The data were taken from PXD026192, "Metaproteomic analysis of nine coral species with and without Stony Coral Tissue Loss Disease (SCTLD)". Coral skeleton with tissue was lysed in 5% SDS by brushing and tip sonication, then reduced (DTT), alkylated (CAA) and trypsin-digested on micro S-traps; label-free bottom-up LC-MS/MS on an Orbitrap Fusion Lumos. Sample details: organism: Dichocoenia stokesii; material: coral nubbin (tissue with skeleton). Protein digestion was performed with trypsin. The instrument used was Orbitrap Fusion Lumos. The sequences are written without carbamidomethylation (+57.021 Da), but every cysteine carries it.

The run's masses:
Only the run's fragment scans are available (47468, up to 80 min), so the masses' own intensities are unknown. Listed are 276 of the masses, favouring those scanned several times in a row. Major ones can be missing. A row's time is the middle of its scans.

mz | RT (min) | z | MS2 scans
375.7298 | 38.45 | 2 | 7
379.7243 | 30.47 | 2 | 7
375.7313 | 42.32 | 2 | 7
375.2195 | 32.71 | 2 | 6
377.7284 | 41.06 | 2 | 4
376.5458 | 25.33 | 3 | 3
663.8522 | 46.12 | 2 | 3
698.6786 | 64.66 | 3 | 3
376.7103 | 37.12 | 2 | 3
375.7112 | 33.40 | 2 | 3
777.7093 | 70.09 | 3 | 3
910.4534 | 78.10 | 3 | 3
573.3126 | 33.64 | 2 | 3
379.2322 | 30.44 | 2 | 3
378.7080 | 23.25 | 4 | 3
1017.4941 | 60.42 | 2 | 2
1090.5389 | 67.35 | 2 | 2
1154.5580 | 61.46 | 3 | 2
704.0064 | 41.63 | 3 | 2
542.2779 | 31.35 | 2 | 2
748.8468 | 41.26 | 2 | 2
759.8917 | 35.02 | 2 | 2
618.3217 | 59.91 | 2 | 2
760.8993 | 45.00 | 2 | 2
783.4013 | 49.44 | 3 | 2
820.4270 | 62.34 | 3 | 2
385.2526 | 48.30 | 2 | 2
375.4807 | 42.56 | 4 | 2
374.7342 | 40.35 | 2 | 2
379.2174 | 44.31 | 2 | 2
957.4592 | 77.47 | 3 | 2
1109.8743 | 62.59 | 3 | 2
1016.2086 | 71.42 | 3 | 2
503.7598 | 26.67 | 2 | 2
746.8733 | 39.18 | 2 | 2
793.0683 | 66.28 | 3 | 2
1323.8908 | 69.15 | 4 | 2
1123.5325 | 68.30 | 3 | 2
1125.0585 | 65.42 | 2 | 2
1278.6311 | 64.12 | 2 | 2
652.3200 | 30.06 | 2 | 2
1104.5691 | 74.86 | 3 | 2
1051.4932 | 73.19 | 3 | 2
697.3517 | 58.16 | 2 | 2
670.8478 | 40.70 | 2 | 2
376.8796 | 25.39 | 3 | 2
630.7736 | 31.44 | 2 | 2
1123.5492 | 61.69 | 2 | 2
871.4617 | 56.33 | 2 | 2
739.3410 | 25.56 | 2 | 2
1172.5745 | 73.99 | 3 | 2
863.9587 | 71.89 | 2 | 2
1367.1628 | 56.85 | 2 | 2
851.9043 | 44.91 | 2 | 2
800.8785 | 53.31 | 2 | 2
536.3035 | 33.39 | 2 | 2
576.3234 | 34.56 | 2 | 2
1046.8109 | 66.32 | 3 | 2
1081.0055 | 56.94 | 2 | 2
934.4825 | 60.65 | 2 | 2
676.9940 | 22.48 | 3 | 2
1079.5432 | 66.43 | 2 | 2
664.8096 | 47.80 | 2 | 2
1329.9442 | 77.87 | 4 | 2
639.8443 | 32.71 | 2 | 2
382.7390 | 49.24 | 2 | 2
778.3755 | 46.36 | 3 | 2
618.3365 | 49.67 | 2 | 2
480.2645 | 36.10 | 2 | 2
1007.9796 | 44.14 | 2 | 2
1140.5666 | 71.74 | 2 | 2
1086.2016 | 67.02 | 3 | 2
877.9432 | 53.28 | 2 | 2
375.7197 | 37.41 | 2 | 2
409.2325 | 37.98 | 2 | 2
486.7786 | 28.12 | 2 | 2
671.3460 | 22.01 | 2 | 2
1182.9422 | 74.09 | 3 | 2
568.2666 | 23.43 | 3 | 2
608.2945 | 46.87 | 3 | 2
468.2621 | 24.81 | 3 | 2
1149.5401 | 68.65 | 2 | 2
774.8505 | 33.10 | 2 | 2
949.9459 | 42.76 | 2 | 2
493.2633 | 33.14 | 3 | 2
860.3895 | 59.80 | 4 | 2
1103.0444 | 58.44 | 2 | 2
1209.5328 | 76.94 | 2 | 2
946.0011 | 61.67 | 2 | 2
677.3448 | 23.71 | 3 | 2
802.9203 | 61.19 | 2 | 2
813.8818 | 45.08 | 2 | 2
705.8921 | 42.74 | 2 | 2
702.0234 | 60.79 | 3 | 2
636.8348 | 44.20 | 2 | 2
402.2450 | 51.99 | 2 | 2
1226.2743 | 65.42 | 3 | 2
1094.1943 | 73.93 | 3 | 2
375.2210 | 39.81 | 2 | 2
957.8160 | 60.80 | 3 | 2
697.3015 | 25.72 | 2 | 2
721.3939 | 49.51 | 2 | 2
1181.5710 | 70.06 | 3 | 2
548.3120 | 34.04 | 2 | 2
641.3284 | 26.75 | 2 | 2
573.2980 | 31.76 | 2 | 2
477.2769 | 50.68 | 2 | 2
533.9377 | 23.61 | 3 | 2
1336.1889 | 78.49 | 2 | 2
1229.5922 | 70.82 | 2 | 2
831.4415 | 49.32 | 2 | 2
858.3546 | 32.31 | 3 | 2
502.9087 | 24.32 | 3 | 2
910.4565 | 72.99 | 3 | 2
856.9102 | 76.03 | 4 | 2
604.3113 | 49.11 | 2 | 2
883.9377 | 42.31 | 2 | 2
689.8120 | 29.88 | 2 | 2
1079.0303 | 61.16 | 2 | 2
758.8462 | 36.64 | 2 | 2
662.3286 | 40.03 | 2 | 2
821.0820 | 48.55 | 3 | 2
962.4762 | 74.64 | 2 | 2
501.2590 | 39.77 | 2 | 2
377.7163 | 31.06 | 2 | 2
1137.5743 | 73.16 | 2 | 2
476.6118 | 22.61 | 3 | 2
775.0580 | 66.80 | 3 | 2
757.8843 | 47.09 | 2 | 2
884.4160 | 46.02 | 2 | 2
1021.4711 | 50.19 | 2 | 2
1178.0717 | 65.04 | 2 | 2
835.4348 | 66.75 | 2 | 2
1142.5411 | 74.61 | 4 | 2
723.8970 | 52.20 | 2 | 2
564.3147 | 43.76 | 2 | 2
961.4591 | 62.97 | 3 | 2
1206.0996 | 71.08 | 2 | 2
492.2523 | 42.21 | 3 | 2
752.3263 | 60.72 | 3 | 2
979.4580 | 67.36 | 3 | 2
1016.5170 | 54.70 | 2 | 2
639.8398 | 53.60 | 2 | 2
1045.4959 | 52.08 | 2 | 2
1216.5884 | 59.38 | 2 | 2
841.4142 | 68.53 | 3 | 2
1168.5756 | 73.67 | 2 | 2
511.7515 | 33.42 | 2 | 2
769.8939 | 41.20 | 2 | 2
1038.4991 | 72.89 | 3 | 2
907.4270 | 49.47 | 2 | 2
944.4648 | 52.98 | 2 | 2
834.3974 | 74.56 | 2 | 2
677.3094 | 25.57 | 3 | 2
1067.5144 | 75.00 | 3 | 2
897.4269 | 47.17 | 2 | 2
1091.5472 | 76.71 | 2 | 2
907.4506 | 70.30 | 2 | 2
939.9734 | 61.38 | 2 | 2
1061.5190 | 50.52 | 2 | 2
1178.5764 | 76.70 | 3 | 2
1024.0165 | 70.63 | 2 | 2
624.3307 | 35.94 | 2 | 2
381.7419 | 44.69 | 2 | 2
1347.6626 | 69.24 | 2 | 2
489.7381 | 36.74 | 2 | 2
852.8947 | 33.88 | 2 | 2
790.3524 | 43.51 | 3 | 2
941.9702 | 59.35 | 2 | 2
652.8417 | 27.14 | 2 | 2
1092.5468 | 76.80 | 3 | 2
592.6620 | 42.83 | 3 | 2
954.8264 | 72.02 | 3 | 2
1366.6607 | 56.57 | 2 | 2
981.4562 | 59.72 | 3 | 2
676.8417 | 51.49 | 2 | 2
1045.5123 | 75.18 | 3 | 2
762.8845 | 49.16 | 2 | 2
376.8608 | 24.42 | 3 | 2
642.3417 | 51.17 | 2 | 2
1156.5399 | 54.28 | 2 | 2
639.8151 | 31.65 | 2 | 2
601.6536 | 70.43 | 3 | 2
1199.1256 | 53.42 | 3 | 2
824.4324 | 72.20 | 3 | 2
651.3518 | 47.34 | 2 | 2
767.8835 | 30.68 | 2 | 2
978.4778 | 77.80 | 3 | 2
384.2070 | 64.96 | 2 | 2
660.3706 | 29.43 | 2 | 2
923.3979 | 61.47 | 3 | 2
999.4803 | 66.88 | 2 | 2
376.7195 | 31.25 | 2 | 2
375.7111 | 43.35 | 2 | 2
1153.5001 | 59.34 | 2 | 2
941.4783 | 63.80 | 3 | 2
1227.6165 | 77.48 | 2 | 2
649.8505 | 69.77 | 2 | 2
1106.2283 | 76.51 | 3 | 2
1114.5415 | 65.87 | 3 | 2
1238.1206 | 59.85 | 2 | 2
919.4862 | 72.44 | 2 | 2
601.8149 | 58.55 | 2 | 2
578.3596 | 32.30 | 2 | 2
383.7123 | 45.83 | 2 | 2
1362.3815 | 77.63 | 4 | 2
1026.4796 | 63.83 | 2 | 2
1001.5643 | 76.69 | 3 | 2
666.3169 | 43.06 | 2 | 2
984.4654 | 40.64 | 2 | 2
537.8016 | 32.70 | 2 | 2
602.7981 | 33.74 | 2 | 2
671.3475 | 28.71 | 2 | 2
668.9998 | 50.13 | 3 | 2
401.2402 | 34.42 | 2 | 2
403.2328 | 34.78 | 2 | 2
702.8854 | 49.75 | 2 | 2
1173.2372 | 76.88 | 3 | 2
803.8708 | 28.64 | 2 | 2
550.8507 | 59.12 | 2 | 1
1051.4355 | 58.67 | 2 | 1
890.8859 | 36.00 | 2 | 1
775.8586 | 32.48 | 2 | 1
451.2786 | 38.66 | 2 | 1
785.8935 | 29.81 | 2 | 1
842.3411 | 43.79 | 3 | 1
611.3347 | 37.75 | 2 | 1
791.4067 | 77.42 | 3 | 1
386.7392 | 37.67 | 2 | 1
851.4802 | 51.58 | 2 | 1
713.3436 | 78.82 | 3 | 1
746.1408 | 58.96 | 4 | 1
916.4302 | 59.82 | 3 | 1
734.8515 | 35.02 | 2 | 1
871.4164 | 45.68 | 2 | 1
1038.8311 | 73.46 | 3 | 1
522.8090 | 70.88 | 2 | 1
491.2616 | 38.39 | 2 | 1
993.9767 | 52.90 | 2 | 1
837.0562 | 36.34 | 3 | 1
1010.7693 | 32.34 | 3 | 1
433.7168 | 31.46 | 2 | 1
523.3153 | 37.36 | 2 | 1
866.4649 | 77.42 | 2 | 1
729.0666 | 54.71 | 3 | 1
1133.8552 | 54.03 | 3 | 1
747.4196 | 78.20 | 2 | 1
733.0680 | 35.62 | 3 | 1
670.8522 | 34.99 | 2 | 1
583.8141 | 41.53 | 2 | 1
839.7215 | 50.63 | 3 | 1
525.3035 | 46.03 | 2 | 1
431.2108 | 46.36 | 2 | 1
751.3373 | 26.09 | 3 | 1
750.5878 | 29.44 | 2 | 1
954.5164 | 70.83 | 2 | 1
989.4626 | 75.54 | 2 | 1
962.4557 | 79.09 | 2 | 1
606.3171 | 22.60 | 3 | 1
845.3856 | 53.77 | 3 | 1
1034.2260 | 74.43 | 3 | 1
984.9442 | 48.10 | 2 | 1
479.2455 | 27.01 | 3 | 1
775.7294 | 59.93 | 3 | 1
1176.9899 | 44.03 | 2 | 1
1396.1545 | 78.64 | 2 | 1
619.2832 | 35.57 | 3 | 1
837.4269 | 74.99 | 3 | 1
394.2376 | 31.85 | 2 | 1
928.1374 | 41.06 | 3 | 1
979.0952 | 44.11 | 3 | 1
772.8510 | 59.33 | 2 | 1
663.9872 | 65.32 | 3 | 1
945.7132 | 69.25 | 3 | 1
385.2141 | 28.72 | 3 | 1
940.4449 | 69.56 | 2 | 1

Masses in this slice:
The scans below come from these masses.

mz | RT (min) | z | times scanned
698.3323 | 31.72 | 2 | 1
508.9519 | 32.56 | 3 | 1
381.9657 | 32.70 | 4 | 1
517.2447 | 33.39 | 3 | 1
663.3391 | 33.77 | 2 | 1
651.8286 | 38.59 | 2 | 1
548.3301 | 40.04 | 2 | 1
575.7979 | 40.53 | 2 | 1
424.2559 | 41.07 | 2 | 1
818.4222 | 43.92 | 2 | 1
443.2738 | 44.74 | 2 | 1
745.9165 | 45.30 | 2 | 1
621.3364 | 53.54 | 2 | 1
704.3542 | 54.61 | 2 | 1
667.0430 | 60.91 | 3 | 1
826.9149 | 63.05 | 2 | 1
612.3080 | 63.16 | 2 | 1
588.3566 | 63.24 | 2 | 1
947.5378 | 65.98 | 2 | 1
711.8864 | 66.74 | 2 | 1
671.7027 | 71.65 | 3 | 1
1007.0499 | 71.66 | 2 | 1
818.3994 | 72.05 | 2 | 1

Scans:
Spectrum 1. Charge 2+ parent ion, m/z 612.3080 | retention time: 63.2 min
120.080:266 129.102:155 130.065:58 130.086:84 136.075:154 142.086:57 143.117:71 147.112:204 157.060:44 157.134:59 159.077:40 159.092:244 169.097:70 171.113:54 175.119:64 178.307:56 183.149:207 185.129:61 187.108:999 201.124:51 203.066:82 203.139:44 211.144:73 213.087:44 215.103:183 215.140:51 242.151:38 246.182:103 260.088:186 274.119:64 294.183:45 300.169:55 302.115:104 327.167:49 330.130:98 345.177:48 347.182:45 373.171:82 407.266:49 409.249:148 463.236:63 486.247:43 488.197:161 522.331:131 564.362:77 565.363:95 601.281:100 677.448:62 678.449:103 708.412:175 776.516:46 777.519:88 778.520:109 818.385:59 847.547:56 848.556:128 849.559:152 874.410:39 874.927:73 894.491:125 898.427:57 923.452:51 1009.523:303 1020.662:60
Explained peaks:
y1-18: 129.102
y1-17: 130.086
immonium Y: 136.075
y1: 147.112
immonium W: 159.092
a2: 187.108
b2: 215.103
y2: 246.182
int DW-28: 274.119
int WL: 300.169
int DW: 302.115
b3: 330.130
y3: 409.249
int WLY: 463.236
int DWW: 488.197
y4: 522.331
int DWWL: 601.281
y5: 708.412
y6: 894.491
y7: 1009.523
Potential peptides:
1. DVDWWLYVK: secure

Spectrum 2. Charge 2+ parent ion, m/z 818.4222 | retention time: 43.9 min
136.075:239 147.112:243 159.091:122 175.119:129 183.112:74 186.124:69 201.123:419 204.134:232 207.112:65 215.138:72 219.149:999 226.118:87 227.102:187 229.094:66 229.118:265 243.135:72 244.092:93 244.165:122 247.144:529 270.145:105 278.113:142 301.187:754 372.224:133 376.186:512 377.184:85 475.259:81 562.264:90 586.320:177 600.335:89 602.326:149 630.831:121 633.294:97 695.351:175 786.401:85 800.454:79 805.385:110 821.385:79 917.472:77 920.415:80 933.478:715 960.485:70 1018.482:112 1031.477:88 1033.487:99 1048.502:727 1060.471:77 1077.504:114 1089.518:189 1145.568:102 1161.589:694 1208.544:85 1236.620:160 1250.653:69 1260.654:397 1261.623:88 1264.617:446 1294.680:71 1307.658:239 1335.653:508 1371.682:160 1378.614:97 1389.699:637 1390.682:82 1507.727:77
Explained peaks:
y1: 147.112
y2-18: 186.124
int VE-28: 201.123
y2: 204.134
a2: 219.149
int APG: 226.118
int VE: 229.118
b2: 247.144
y3: 301.187
y4: 372.224
b3: 376.186
b4: 475.259
int FREE: 562.264
y11^2: 630.831
y12^2: 695.351
y7: 786.401
y8: 933.478
y9-17: 1031.477
y9: 1048.502
y10: 1161.589
a10: 1236.620
y11: 1260.654
b10: 1264.617
a11: 1307.658
b11: 1335.653
y12-18: 1371.682
y12: 1389.699
Potential peptides:
1. FVEVIDFREEAPGK: secure

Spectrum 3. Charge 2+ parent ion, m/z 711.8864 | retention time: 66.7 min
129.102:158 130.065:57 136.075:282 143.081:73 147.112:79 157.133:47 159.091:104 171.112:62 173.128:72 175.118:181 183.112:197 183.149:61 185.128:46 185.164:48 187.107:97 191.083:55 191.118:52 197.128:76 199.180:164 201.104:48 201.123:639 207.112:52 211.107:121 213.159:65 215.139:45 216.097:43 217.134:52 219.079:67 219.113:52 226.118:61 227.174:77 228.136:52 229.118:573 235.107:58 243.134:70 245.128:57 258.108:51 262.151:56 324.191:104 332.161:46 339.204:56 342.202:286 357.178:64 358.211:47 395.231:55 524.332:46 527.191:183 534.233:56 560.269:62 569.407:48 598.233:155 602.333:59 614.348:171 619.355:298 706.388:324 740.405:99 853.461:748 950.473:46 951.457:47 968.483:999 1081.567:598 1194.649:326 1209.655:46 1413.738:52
Explained peaks:
y1: 175.118
int VL-28: 185.164
int LL-28: 199.180
a2: 201.123
int FS-28: 207.112
b2-18: 211.107
int VL: 213.159
int PF-28: 217.134
int LL: 227.174
b2: 229.118
int FS: 235.107
int PF: 245.128
y2: 262.151
b3-18: 324.191
int FSP: 332.161
b3: 342.202
y3-17: 358.211
y5-17: 602.333
y5: 619.355
y6: 706.388
y7: 853.461
y8-18: 950.473
y8-17: 951.457
y8: 968.483
y9: 1081.567
y10: 1194.649
Potential peptides:
1. EVLLDFSPFLSR: secure

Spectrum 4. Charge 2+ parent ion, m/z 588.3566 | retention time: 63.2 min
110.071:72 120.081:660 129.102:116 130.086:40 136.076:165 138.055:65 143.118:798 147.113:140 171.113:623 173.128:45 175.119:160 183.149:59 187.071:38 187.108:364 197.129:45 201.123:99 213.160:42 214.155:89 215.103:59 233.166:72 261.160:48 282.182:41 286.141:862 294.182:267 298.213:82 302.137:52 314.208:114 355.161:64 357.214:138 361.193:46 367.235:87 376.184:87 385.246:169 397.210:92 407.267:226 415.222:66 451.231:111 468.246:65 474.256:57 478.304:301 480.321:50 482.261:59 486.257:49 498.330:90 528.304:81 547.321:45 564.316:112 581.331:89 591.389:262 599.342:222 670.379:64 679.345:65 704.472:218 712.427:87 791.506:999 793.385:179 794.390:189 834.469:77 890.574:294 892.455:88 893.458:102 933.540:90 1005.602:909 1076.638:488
Explained peaks:
immonium F: 120.081
y1-18: 129.102
y1-17: 130.086
a2: 143.118
y1: 147.113
b2: 171.113
int SL-28: 173.128
int AN(deam): 187.071
int VS: 187.108
int SL: 201.123
int N(deam)V: 215.103
int LF-28: 233.166
int LF: 261.160
b3: 286.141
y2: 294.182
int LLA: 298.213
int N(deam)VS: 302.137
int SLL: 314.208
int SLLA: 385.246
y3: 407.267
int N(deam)VSL: 415.222
y4: 478.304
y5: 591.389
y6: 704.472
y7: 791.506
y8: 890.574
y9: 1005.602
y10: 1076.638
Potential peptides:
1. VAN(deam)VSLLALFK: secure

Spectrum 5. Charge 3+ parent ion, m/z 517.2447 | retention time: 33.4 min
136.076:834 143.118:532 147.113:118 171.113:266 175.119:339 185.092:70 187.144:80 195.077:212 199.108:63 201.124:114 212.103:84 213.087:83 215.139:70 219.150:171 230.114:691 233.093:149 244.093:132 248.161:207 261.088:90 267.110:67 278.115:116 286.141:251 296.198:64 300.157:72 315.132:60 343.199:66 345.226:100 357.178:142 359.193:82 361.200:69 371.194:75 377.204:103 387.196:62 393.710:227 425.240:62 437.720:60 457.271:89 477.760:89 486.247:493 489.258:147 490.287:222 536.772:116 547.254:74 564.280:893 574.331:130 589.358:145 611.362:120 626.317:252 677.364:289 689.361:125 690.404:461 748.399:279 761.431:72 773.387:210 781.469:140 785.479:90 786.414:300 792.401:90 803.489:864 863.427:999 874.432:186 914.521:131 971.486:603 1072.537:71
Explained peaks:
immonium Y: 136.076
y1: 175.119
b2-17: 261.088
b2: 278.115
int TPT: 300.157
int NEA: 315.132
y2: 361.200
int ATPT: 371.194
y5^2: 387.196
y6^2: 437.720
y7^2: 486.247
y3: 489.258
y8^2: 536.772
y4: 626.317
y5: 773.387
y6: 874.432
y7: 971.486
y8: 1072.537
Potential peptides:
1. YNEATPTFHQWR: secure

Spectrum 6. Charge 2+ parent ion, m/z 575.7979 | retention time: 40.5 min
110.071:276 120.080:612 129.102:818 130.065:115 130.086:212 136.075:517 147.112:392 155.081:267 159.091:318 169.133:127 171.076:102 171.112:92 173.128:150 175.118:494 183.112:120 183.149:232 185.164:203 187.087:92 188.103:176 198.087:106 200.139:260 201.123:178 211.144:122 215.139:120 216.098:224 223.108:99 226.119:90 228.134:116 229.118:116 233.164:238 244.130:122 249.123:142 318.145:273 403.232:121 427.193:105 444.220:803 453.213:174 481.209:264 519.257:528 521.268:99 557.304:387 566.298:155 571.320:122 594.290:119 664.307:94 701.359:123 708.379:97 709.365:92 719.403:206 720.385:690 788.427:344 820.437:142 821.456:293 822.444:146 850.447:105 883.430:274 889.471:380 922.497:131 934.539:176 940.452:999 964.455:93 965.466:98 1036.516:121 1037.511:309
Explained peaks: no ion series assigned
Potential peptides: no reliable match

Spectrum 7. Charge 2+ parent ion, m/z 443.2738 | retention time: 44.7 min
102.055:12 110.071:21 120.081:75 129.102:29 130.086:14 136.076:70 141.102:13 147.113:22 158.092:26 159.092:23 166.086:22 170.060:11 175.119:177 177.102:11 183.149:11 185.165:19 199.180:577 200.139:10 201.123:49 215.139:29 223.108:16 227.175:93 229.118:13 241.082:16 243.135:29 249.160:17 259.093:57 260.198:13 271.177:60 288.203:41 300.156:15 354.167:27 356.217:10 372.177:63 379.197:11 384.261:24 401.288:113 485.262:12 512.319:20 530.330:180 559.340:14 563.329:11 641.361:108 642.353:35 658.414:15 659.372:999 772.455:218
Explained peaks:
immonium E: 102.055
y1-17: 158.092
y1: 175.119
a2: 199.180
int IE-28: 215.139
b2: 227.175
int EE-18: 241.082
int IE: 243.135
int EE: 259.093
y2-17: 271.177
y2: 288.203
int IEE-18: 354.167
b3: 356.217
int IEE: 372.177
y3-17: 384.261
y3: 401.288
b4: 485.262
y4-18: 512.319
y4: 530.330
y5-18: 641.361
y5: 659.372
y6: 772.455
Potential peptides:
1. LIEELLR: outside chance
2. LLEELLR: outside chance
3. ILEEIIR: outside chance
4. LLEEIIR: outside chance

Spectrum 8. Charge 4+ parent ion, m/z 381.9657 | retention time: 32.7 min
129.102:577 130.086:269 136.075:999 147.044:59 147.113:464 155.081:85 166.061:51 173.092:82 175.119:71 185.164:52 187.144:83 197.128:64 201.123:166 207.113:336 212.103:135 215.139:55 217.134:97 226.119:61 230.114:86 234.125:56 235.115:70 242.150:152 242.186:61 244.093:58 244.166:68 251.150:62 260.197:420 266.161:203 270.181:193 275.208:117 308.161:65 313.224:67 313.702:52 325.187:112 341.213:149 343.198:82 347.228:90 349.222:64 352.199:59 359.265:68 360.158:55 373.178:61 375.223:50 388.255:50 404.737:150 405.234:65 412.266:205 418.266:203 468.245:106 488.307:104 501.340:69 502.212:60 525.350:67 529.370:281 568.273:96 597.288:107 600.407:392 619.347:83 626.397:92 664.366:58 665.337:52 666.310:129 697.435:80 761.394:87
Explained peaks:
y1-18: 129.102
y1-17: 130.086
y1: 147.113
b2-18: 212.103
b2: 230.114
y2: 275.208
y5^2: 313.702
b3-18: 325.187
b3: 343.198
y6^2: 349.222
y9^3: 352.199
y7-18^2: 404.737
y7-17^2: 405.234
y3: 412.266
y4: 525.350
b5-18: 568.273
y5: 626.397
y6: 697.435
Potential peptides:
1. QTIQDLEATIHKK: secure

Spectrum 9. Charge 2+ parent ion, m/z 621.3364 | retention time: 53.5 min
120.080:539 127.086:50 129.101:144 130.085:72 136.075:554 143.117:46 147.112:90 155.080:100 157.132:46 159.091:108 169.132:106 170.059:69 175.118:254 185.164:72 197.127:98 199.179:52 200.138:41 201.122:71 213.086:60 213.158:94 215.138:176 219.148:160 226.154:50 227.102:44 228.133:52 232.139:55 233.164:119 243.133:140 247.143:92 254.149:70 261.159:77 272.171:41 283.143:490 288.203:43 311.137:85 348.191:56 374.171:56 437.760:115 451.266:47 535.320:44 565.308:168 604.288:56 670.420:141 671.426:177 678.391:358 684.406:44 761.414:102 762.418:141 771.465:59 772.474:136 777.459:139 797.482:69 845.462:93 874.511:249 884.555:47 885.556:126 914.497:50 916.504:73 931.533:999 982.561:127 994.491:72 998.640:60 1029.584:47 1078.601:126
Explained peaks:
immonium F: 120.080
int GP-28: 127.086
immonium Y: 136.075
int GP: 155.080
int PV-28: 169.132
y1: 175.118
int VL-28: 185.164
int PV: 197.127
int LN-28: 200.138
int VL: 213.158
int LN: 228.133
int GPV: 254.149
a2: 283.143
y2: 288.203
b2: 311.137
y7^2: 437.760
y3: 451.266
y4: 565.308
y5: 678.391
y6: 777.459
y7: 874.511
y8: 931.533
y9: 1078.601
Potential peptides:
1. YFGPVLNYLR: secure

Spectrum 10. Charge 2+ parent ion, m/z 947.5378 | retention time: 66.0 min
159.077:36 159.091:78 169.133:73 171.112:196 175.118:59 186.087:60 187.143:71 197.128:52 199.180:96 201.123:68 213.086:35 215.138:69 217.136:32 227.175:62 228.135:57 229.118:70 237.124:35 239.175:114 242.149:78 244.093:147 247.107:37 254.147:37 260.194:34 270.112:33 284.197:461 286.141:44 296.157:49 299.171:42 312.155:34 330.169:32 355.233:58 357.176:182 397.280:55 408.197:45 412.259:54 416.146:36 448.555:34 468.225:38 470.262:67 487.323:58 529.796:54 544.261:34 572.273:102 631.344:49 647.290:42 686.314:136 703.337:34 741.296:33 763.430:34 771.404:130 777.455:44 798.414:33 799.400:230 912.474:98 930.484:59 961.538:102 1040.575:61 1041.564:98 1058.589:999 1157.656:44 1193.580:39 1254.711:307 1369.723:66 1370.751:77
Explained peaks:
int PV-28: 169.133
b2: 171.112
int TL-28: 187.143
int PV: 197.128
int LL-28: 199.180
int DP: 213.086
int TL: 215.138
int LL: 227.175
int NI: 228.135
int LQ: 242.149
int QD: 244.093
b3: 284.197
int PPT: 296.157
int DPV: 312.155
int LLQ: 355.233
int LQD: 357.176
b4: 397.280
int LLQD: 470.262
y9^2: 529.796
y6: 763.430
y8: 961.538
y9-18: 1040.575
y9-17: 1041.564
y9: 1058.589
y10: 1157.656
y11: 1254.711
y12: 1369.723
Potential peptides:
1. GLLLQDPVPPTLENIFK: secure

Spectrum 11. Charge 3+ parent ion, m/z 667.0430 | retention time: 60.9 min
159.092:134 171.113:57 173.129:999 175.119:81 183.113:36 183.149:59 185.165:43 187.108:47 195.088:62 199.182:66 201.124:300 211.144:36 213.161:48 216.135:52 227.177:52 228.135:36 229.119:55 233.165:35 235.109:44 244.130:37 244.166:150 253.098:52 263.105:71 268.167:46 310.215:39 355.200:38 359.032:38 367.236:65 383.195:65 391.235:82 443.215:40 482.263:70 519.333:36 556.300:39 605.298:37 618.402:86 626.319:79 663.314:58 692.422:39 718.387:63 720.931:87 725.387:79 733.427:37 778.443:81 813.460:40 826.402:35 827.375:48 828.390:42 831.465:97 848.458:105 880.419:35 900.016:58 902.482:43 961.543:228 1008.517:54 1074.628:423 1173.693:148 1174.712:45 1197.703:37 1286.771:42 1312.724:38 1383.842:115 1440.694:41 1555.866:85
Explained peaks:
a2: 173.129
b2-18: 183.113
int PL-28: 183.149
int LV-28: 185.165
int VS: 187.108
int IL-28: 199.182
b2: 201.124
int PL: 211.144
int LV: 213.161
int IL: 227.177
int LD: 229.119
int VSG: 244.130
y2: 244.166
int GPL: 268.167
int PLV: 310.215
int GPLV: 367.236
int N(deam)GPL: 383.195
y3: 391.235
int LDDV: 443.215
y4: 519.333
y5: 618.402
y12^2: 692.422
y13^2: 720.931
y6: 733.427
y14^2: 778.443
y7: 848.458
y17^2: 900.016
y8: 961.543
y9: 1074.628
y10: 1173.693
y11: 1286.771
y12: 1383.842
y14: 1555.866
Potential peptides:
1. TVSGVN(deam)GPLVILDDVKFPK: secure

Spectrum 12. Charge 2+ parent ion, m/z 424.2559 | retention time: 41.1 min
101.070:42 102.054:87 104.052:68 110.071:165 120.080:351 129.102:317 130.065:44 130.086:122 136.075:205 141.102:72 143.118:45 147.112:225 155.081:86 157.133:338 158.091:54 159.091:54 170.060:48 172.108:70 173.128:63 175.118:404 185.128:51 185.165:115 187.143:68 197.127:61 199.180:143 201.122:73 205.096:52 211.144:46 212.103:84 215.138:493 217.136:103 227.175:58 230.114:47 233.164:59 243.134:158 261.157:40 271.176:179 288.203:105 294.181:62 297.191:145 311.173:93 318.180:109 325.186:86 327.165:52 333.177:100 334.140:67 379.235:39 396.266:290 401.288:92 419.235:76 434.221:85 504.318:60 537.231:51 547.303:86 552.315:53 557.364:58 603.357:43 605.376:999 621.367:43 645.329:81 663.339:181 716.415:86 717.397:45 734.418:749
Explained peaks:
immonium E: 102.054
immonium F: 120.080
y1-17: 158.091
y1: 175.118
int IL-28: 199.180
int GF: 205.096
a2: 215.138
int IL: 227.175
int FI-28: 233.164
b2: 243.134
int FI: 261.157
y2-17: 271.176
y2: 288.203
int GFI: 318.180
int EGF: 334.140
y3: 401.288
y5: 605.376
y6-18: 716.415
y6-17: 717.397
y6: 734.418
Potential peptides:
1. LEGFILR: outside chance
2. IEGFLLR: outside chance
3. IEGFLIR: outside chance

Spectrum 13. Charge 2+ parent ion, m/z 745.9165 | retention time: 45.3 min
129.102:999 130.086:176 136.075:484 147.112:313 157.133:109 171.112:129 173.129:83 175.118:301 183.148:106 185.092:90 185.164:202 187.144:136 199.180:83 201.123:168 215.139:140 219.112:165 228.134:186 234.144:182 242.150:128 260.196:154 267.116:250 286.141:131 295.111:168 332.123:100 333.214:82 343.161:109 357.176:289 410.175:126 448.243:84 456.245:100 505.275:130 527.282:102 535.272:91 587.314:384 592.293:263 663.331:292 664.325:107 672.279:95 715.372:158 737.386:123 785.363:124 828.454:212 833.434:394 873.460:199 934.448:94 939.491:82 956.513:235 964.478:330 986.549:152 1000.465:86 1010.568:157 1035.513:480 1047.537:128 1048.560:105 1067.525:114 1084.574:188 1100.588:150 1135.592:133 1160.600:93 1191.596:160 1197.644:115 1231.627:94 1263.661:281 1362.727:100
Explained peaks:
y1-18: 129.102
y1-17: 130.086
y1: 147.112
y2: 260.196
y4: 505.275
prec-17^2: 737.386
b9: 873.460
b10: 986.549
y9: 1048.560
b11: 1100.588
y10: 1135.592
b12: 1231.627
y12: 1263.661
y13: 1362.727
Potential peptides:
1. KVGASESTLLNMLK: secure

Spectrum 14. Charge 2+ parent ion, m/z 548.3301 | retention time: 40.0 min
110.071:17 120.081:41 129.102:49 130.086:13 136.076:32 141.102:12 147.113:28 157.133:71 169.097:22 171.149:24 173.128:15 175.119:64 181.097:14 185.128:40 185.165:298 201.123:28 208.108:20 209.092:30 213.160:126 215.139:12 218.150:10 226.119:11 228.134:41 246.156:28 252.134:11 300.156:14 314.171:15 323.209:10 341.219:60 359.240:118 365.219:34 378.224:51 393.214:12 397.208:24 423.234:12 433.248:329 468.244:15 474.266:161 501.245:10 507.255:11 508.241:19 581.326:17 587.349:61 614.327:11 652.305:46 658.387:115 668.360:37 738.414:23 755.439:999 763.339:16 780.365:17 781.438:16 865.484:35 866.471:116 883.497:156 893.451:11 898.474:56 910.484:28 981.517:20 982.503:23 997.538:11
Explained peaks:
int PA-28: 141.102
int AI-28: 157.133
int PA: 169.097
y1: 175.119
int AI: 185.128
a2: 185.165
b2: 213.160
int QP: 226.119
int VQ: 228.134
y2: 246.156
int AID: 300.156
b3-18: 323.209
b3: 341.219
y3: 359.240
y7^2: 378.224
int PAID: 397.208
y8-18^2: 433.248
y4: 474.266
int PAIDLA: 581.326
y5: 587.349
y6: 658.387
y7-17: 738.414
y7: 755.439
y8-18: 865.484
y8-17: 866.471
y8: 883.497
Potential peptides:
1. LVQPAIDLAR: secure

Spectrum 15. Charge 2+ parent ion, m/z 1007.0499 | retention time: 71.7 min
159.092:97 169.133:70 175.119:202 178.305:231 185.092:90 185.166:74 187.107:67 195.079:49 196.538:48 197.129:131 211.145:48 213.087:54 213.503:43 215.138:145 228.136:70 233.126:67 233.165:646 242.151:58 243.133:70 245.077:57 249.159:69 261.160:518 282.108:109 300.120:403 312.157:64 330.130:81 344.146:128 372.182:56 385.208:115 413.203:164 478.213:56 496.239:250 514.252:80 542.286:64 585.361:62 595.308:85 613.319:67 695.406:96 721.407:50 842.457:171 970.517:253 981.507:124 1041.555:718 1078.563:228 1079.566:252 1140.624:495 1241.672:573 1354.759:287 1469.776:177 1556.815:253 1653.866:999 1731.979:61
Explained peaks:
int VP-28: 169.133
y1: 175.119
int PS: 185.092
int VP: 197.129
int LT: 215.138
a2: 233.165
b2: 261.160
int PSD-18: 282.108
int PSD: 300.120
int PSDL: 413.203
int AQFM: 478.213
int PSDLT: 514.252
int PSDLTV: 613.319
y6: 842.457
y7: 970.517
y8: 1041.555
y9: 1140.624
y10: 1241.672
y11: 1354.759
y12: 1469.776
y13: 1556.815
y14: 1653.866
Potential peptides:
1. FLVPSDLTVAQFMYIIR: secure

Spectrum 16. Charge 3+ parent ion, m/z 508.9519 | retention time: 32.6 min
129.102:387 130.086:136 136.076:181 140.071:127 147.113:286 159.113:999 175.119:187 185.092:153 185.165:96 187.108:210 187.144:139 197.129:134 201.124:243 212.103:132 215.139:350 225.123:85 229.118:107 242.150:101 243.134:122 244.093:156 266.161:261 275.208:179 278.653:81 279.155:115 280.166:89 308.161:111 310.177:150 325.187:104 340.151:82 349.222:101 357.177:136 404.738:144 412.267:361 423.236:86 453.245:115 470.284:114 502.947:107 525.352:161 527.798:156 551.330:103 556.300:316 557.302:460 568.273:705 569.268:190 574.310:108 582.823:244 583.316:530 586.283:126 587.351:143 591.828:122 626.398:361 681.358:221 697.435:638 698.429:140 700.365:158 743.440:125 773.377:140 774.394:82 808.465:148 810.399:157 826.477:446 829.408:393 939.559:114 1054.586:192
The same neutral mass as scan 8, in a different charge state and at about the same time. Recurring here: that scan's y1, y2, y3, y4, y5, y6 and y6^2.
Explained peaks:
y1-18: 129.102
y1-17: 130.086
y1: 147.113
int TI-28: 187.144
int TI-18: 197.129
int DL-28: 201.124
b2-18: 212.103
int TI: 215.139
int LE-18: 225.123
int DL: 229.118
int IQ: 242.150
int LE: 243.134
int QD: 244.093
int HK: 266.161
y2: 275.208
b3-18: 325.187
y6^2: 349.222
int IQD: 357.177
y7-18^2: 404.738
y3: 412.267
int ATIH: 423.236
b4-18: 453.245
y8^2: 470.284
prec-18^3: 502.947
y4: 525.352
y9^2: 527.798
b5-18: 568.273
y10-18^2: 582.823
y10-17^2: 583.316
b5: 586.283
y10^2: 591.828
y5: 626.398
b6-18: 681.358
y6: 697.435
y7-18: 808.465
b7-18: 810.399
y7: 826.477
y8: 939.559
y9: 1054.586
Potential peptides:
1. QTIQDLEATIHKK: secure

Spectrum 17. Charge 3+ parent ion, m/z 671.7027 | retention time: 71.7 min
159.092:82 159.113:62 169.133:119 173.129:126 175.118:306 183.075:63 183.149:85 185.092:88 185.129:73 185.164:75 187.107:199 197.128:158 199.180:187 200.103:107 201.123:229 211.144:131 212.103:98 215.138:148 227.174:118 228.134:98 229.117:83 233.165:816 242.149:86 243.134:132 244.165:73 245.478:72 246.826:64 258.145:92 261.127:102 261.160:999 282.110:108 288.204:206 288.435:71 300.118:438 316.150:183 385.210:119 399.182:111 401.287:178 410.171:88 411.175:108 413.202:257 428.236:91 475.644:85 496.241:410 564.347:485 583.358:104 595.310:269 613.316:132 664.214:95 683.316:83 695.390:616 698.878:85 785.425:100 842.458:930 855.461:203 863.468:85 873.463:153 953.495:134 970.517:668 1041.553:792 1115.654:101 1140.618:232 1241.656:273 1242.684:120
Same neutral mass as scan 15, at another charge and at about the same time. Shared peaks include that scan's b2, y1, y6, y7, y8 and y9.
Explained peaks:
int VP-28: 169.133
int TV-28: 173.129
y1: 175.118
int PS: 185.092
int VP: 197.128
int II-28: 199.180
int AQ: 200.103
int TV: 201.123
int LT: 215.138
int II: 227.174
int DL: 229.117
a2: 233.165
b2: 261.160
int PSD-18: 282.110
y2: 288.204
int PSD: 300.118
int SDL: 316.150
y3: 401.287
int PSDL: 413.202
y4: 564.347
int PSDLTV: 613.316
y5: 695.390
y6: 842.458
b8-18: 855.461
b8: 873.463
y7-17: 953.495
y7: 970.517
y8: 1041.553
y9: 1140.618
Potential peptides:
1. FLVPSDLTVAQFMYIIR: secure

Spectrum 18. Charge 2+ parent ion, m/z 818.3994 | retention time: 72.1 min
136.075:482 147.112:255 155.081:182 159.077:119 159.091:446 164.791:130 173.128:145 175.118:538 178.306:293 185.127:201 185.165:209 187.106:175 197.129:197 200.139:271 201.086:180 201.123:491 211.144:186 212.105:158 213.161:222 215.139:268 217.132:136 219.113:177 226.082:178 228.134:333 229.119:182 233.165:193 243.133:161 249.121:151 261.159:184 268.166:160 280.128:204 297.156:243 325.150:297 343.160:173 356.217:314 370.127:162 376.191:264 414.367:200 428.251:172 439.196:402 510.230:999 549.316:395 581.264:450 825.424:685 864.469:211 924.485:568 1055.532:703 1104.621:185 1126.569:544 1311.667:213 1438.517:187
Explained peaks:
y1: 175.118
int LN-28: 200.139
b2: 226.082
int LN: 228.134
int FL-28: 233.165
int FL: 261.159
a3: 297.156
b3: 325.150
b4: 439.196
b5: 510.230
y4: 549.316
b6: 581.264
y6: 825.424
y7: 924.485
y8: 1055.532
y9: 1126.569
Potential peptides:
1. (pyro)-QNVNAAMVFEFLNR: secure

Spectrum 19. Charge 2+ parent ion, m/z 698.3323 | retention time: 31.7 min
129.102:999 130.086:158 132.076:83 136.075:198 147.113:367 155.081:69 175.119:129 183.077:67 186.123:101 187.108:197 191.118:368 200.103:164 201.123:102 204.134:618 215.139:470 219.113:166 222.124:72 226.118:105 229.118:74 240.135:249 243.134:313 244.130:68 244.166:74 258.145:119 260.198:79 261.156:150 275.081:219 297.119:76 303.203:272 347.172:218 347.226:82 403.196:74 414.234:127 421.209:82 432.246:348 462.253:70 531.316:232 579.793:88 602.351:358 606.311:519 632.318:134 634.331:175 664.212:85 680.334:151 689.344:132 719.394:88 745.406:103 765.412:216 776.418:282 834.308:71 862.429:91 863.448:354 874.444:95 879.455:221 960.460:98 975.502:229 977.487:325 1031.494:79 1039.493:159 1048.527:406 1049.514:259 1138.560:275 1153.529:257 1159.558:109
Explained peaks:
y1-18: 129.102
y1-17: 130.086
immonium Y: 136.075
y1: 147.113
y2-18: 186.123
y2-17: 187.108
y2: 204.134
a2: 215.139
b2: 243.134
y4-18: 414.234
y4: 432.246
y5: 531.316
y6: 602.351
y7: 765.412
y8-17: 862.429
y8: 879.455
y9: 1039.493
y10: 1153.529
Potential peptides:
1. LENCNYAVDLGK: secure

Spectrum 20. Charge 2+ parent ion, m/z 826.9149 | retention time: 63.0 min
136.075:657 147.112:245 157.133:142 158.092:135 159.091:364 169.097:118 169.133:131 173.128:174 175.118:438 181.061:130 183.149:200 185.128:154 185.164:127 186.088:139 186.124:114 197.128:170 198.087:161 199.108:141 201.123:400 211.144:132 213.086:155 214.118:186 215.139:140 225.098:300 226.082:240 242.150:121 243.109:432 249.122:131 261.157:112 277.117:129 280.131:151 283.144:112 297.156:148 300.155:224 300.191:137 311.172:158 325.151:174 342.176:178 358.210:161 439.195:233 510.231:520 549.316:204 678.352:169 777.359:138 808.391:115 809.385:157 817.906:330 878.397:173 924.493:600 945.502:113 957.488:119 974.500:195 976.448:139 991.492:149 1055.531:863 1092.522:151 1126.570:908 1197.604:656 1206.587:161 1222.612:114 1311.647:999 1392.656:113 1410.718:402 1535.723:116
Compared with scan 18, this peptide measures about 17.03 Da heavier. Shared peaks include scan 18's y1, y4, y7, y8 and y9. Shifted by that mass: scan 18's b2 to 243.109, b3 to 342.176.
Explained peaks:
y1-17: 158.092
y1: 175.118
int NA: 186.088
int NV-28: 186.124
int NV: 214.118
b2-18: 225.098
b2-17: 226.082
b2: 243.109
int FE-28: 249.122
int FL: 261.157
int FE: 277.117
b3-17: 325.151
b3: 342.176
b4-17: 439.195
b5-17: 510.231
y4: 549.316
y5: 678.352
y6-17: 808.391
prec-18^2: 817.906
y7: 924.493
y8: 1055.531
y9: 1126.570
y10: 1197.604
y11: 1311.647
y12: 1410.718
Potential peptides:
1. QNVNAAMVFEFLNR: secure

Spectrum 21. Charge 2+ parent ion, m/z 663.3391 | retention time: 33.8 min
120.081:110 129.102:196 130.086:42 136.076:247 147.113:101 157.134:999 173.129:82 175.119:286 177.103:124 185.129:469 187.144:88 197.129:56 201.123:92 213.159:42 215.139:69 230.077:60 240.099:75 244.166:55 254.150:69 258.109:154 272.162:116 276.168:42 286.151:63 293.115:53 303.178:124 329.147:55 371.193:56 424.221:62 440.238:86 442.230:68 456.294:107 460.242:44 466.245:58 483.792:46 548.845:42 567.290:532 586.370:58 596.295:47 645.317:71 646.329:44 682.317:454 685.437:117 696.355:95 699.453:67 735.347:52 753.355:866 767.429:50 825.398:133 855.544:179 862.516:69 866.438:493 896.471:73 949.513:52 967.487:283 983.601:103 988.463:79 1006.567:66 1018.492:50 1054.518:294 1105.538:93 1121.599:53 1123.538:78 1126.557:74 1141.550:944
Explained peaks:
immonium Y: 136.076
a2: 157.134
int IS-28: 173.129
y1: 175.119
b2: 185.129
int TL-28: 187.144
int TL-18: 197.129
int IS: 201.123
int TL: 215.139
a3: 244.166
b3-18: 254.150
b3: 272.162
y2-17: 286.151
y2: 303.178
b5-18: 442.230
b5: 460.242
y3: 466.245
y4: 567.290
y5: 682.317
y6-18: 735.347
y6: 753.355
y7: 866.438
y8: 967.487
y9: 1054.518
y10-18: 1123.538
y10: 1141.550
Potential peptides:
1. AISSTLADTYQR: secure

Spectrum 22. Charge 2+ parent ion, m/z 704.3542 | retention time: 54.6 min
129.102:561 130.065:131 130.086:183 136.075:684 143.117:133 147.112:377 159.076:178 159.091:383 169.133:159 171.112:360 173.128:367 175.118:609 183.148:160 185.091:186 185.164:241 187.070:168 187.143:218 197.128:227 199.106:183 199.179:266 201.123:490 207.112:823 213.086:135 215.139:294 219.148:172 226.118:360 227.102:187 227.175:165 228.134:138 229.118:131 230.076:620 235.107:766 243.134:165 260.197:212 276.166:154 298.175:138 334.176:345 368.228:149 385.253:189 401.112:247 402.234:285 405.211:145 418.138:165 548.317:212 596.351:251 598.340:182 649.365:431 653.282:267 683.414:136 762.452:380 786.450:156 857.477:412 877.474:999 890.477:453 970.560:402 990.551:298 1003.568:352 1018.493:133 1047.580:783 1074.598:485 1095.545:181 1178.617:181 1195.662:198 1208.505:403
Explained peaks:
immonium Y: 136.075
y1: 175.118
b2: 230.076
y3-17: 368.228
y3: 385.253
b4-17: 401.112
b4: 418.138
y4: 548.317
y5: 649.365
y6: 762.452
y7: 877.474
y8: 990.551
y9: 1047.580
y10: 1178.617
Potential peptides:
1. DNMGIDITYPIR: secure

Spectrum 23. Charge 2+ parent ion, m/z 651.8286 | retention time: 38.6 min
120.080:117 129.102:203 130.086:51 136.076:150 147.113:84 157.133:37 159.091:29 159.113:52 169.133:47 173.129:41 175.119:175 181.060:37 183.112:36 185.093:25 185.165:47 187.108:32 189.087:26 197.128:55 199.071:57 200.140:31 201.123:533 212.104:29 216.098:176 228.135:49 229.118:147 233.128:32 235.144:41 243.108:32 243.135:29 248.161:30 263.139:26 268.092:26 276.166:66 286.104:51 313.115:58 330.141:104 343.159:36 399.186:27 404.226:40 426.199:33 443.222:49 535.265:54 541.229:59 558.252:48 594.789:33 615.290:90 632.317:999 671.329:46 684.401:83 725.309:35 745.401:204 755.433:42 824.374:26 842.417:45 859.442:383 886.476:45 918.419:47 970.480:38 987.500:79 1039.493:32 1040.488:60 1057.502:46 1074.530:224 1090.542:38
Explained peaks:
y1: 175.119
int NL-28: 200.140
a2: 201.123
int SQ: 216.098
int NL: 228.135
b2: 229.118
int QN: 243.108
y2: 276.166
int SQN: 330.141
y3: 404.226
b4-18: 426.199
int ISQN: 443.222
y4: 535.265
b5-17: 541.229
b5: 558.252
y5-17: 615.290
y5: 632.317
b6: 671.329
y6: 745.401
y7-17: 842.417
y7: 859.442
y8-17: 970.480
y8: 987.500
y9-17: 1057.502
y9: 1074.530
Potential peptides:
1. DISQNLPMQTR: secure

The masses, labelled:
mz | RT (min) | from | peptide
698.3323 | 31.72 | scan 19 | LENCNYAVDLGK
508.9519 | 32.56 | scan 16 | QTIQDLEATIHKK
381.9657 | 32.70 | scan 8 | QTIQDLEATIHKK
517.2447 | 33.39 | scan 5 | YNEATPTFHQWR
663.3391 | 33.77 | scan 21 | AISSTLADTYQR
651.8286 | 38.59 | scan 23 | DISQNLPMQTR
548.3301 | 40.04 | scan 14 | LVQPAIDLAR
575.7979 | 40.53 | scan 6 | unknown
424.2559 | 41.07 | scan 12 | LEGFILR (only a guess)
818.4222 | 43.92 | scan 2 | FVEVIDFREEAPGK
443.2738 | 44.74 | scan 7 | LIEELLR (only a guess)
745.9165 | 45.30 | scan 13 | KVGASESTLLNMLK
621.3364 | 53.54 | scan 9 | YFGPVLNYLR
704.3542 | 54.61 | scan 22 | DNMGIDITYPIR
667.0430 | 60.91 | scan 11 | TVSGVN(deam)GPLVILDDVKFPK
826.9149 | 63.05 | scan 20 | QNVNAAMVFEFLNR
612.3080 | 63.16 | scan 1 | DVDWWLYVK
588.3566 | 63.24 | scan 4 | VAN(deam)VSLLALFK
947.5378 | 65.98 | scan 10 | GLLLQDPVPPTLENIFK
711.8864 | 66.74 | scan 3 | EVLLDFSPFLSR
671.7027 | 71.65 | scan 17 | FLVPSDLTVAQFMYIIR
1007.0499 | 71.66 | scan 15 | FLVPSDLTVAQFMYIIR
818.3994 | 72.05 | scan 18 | (pyro)-QNVNAAMVFEFLNR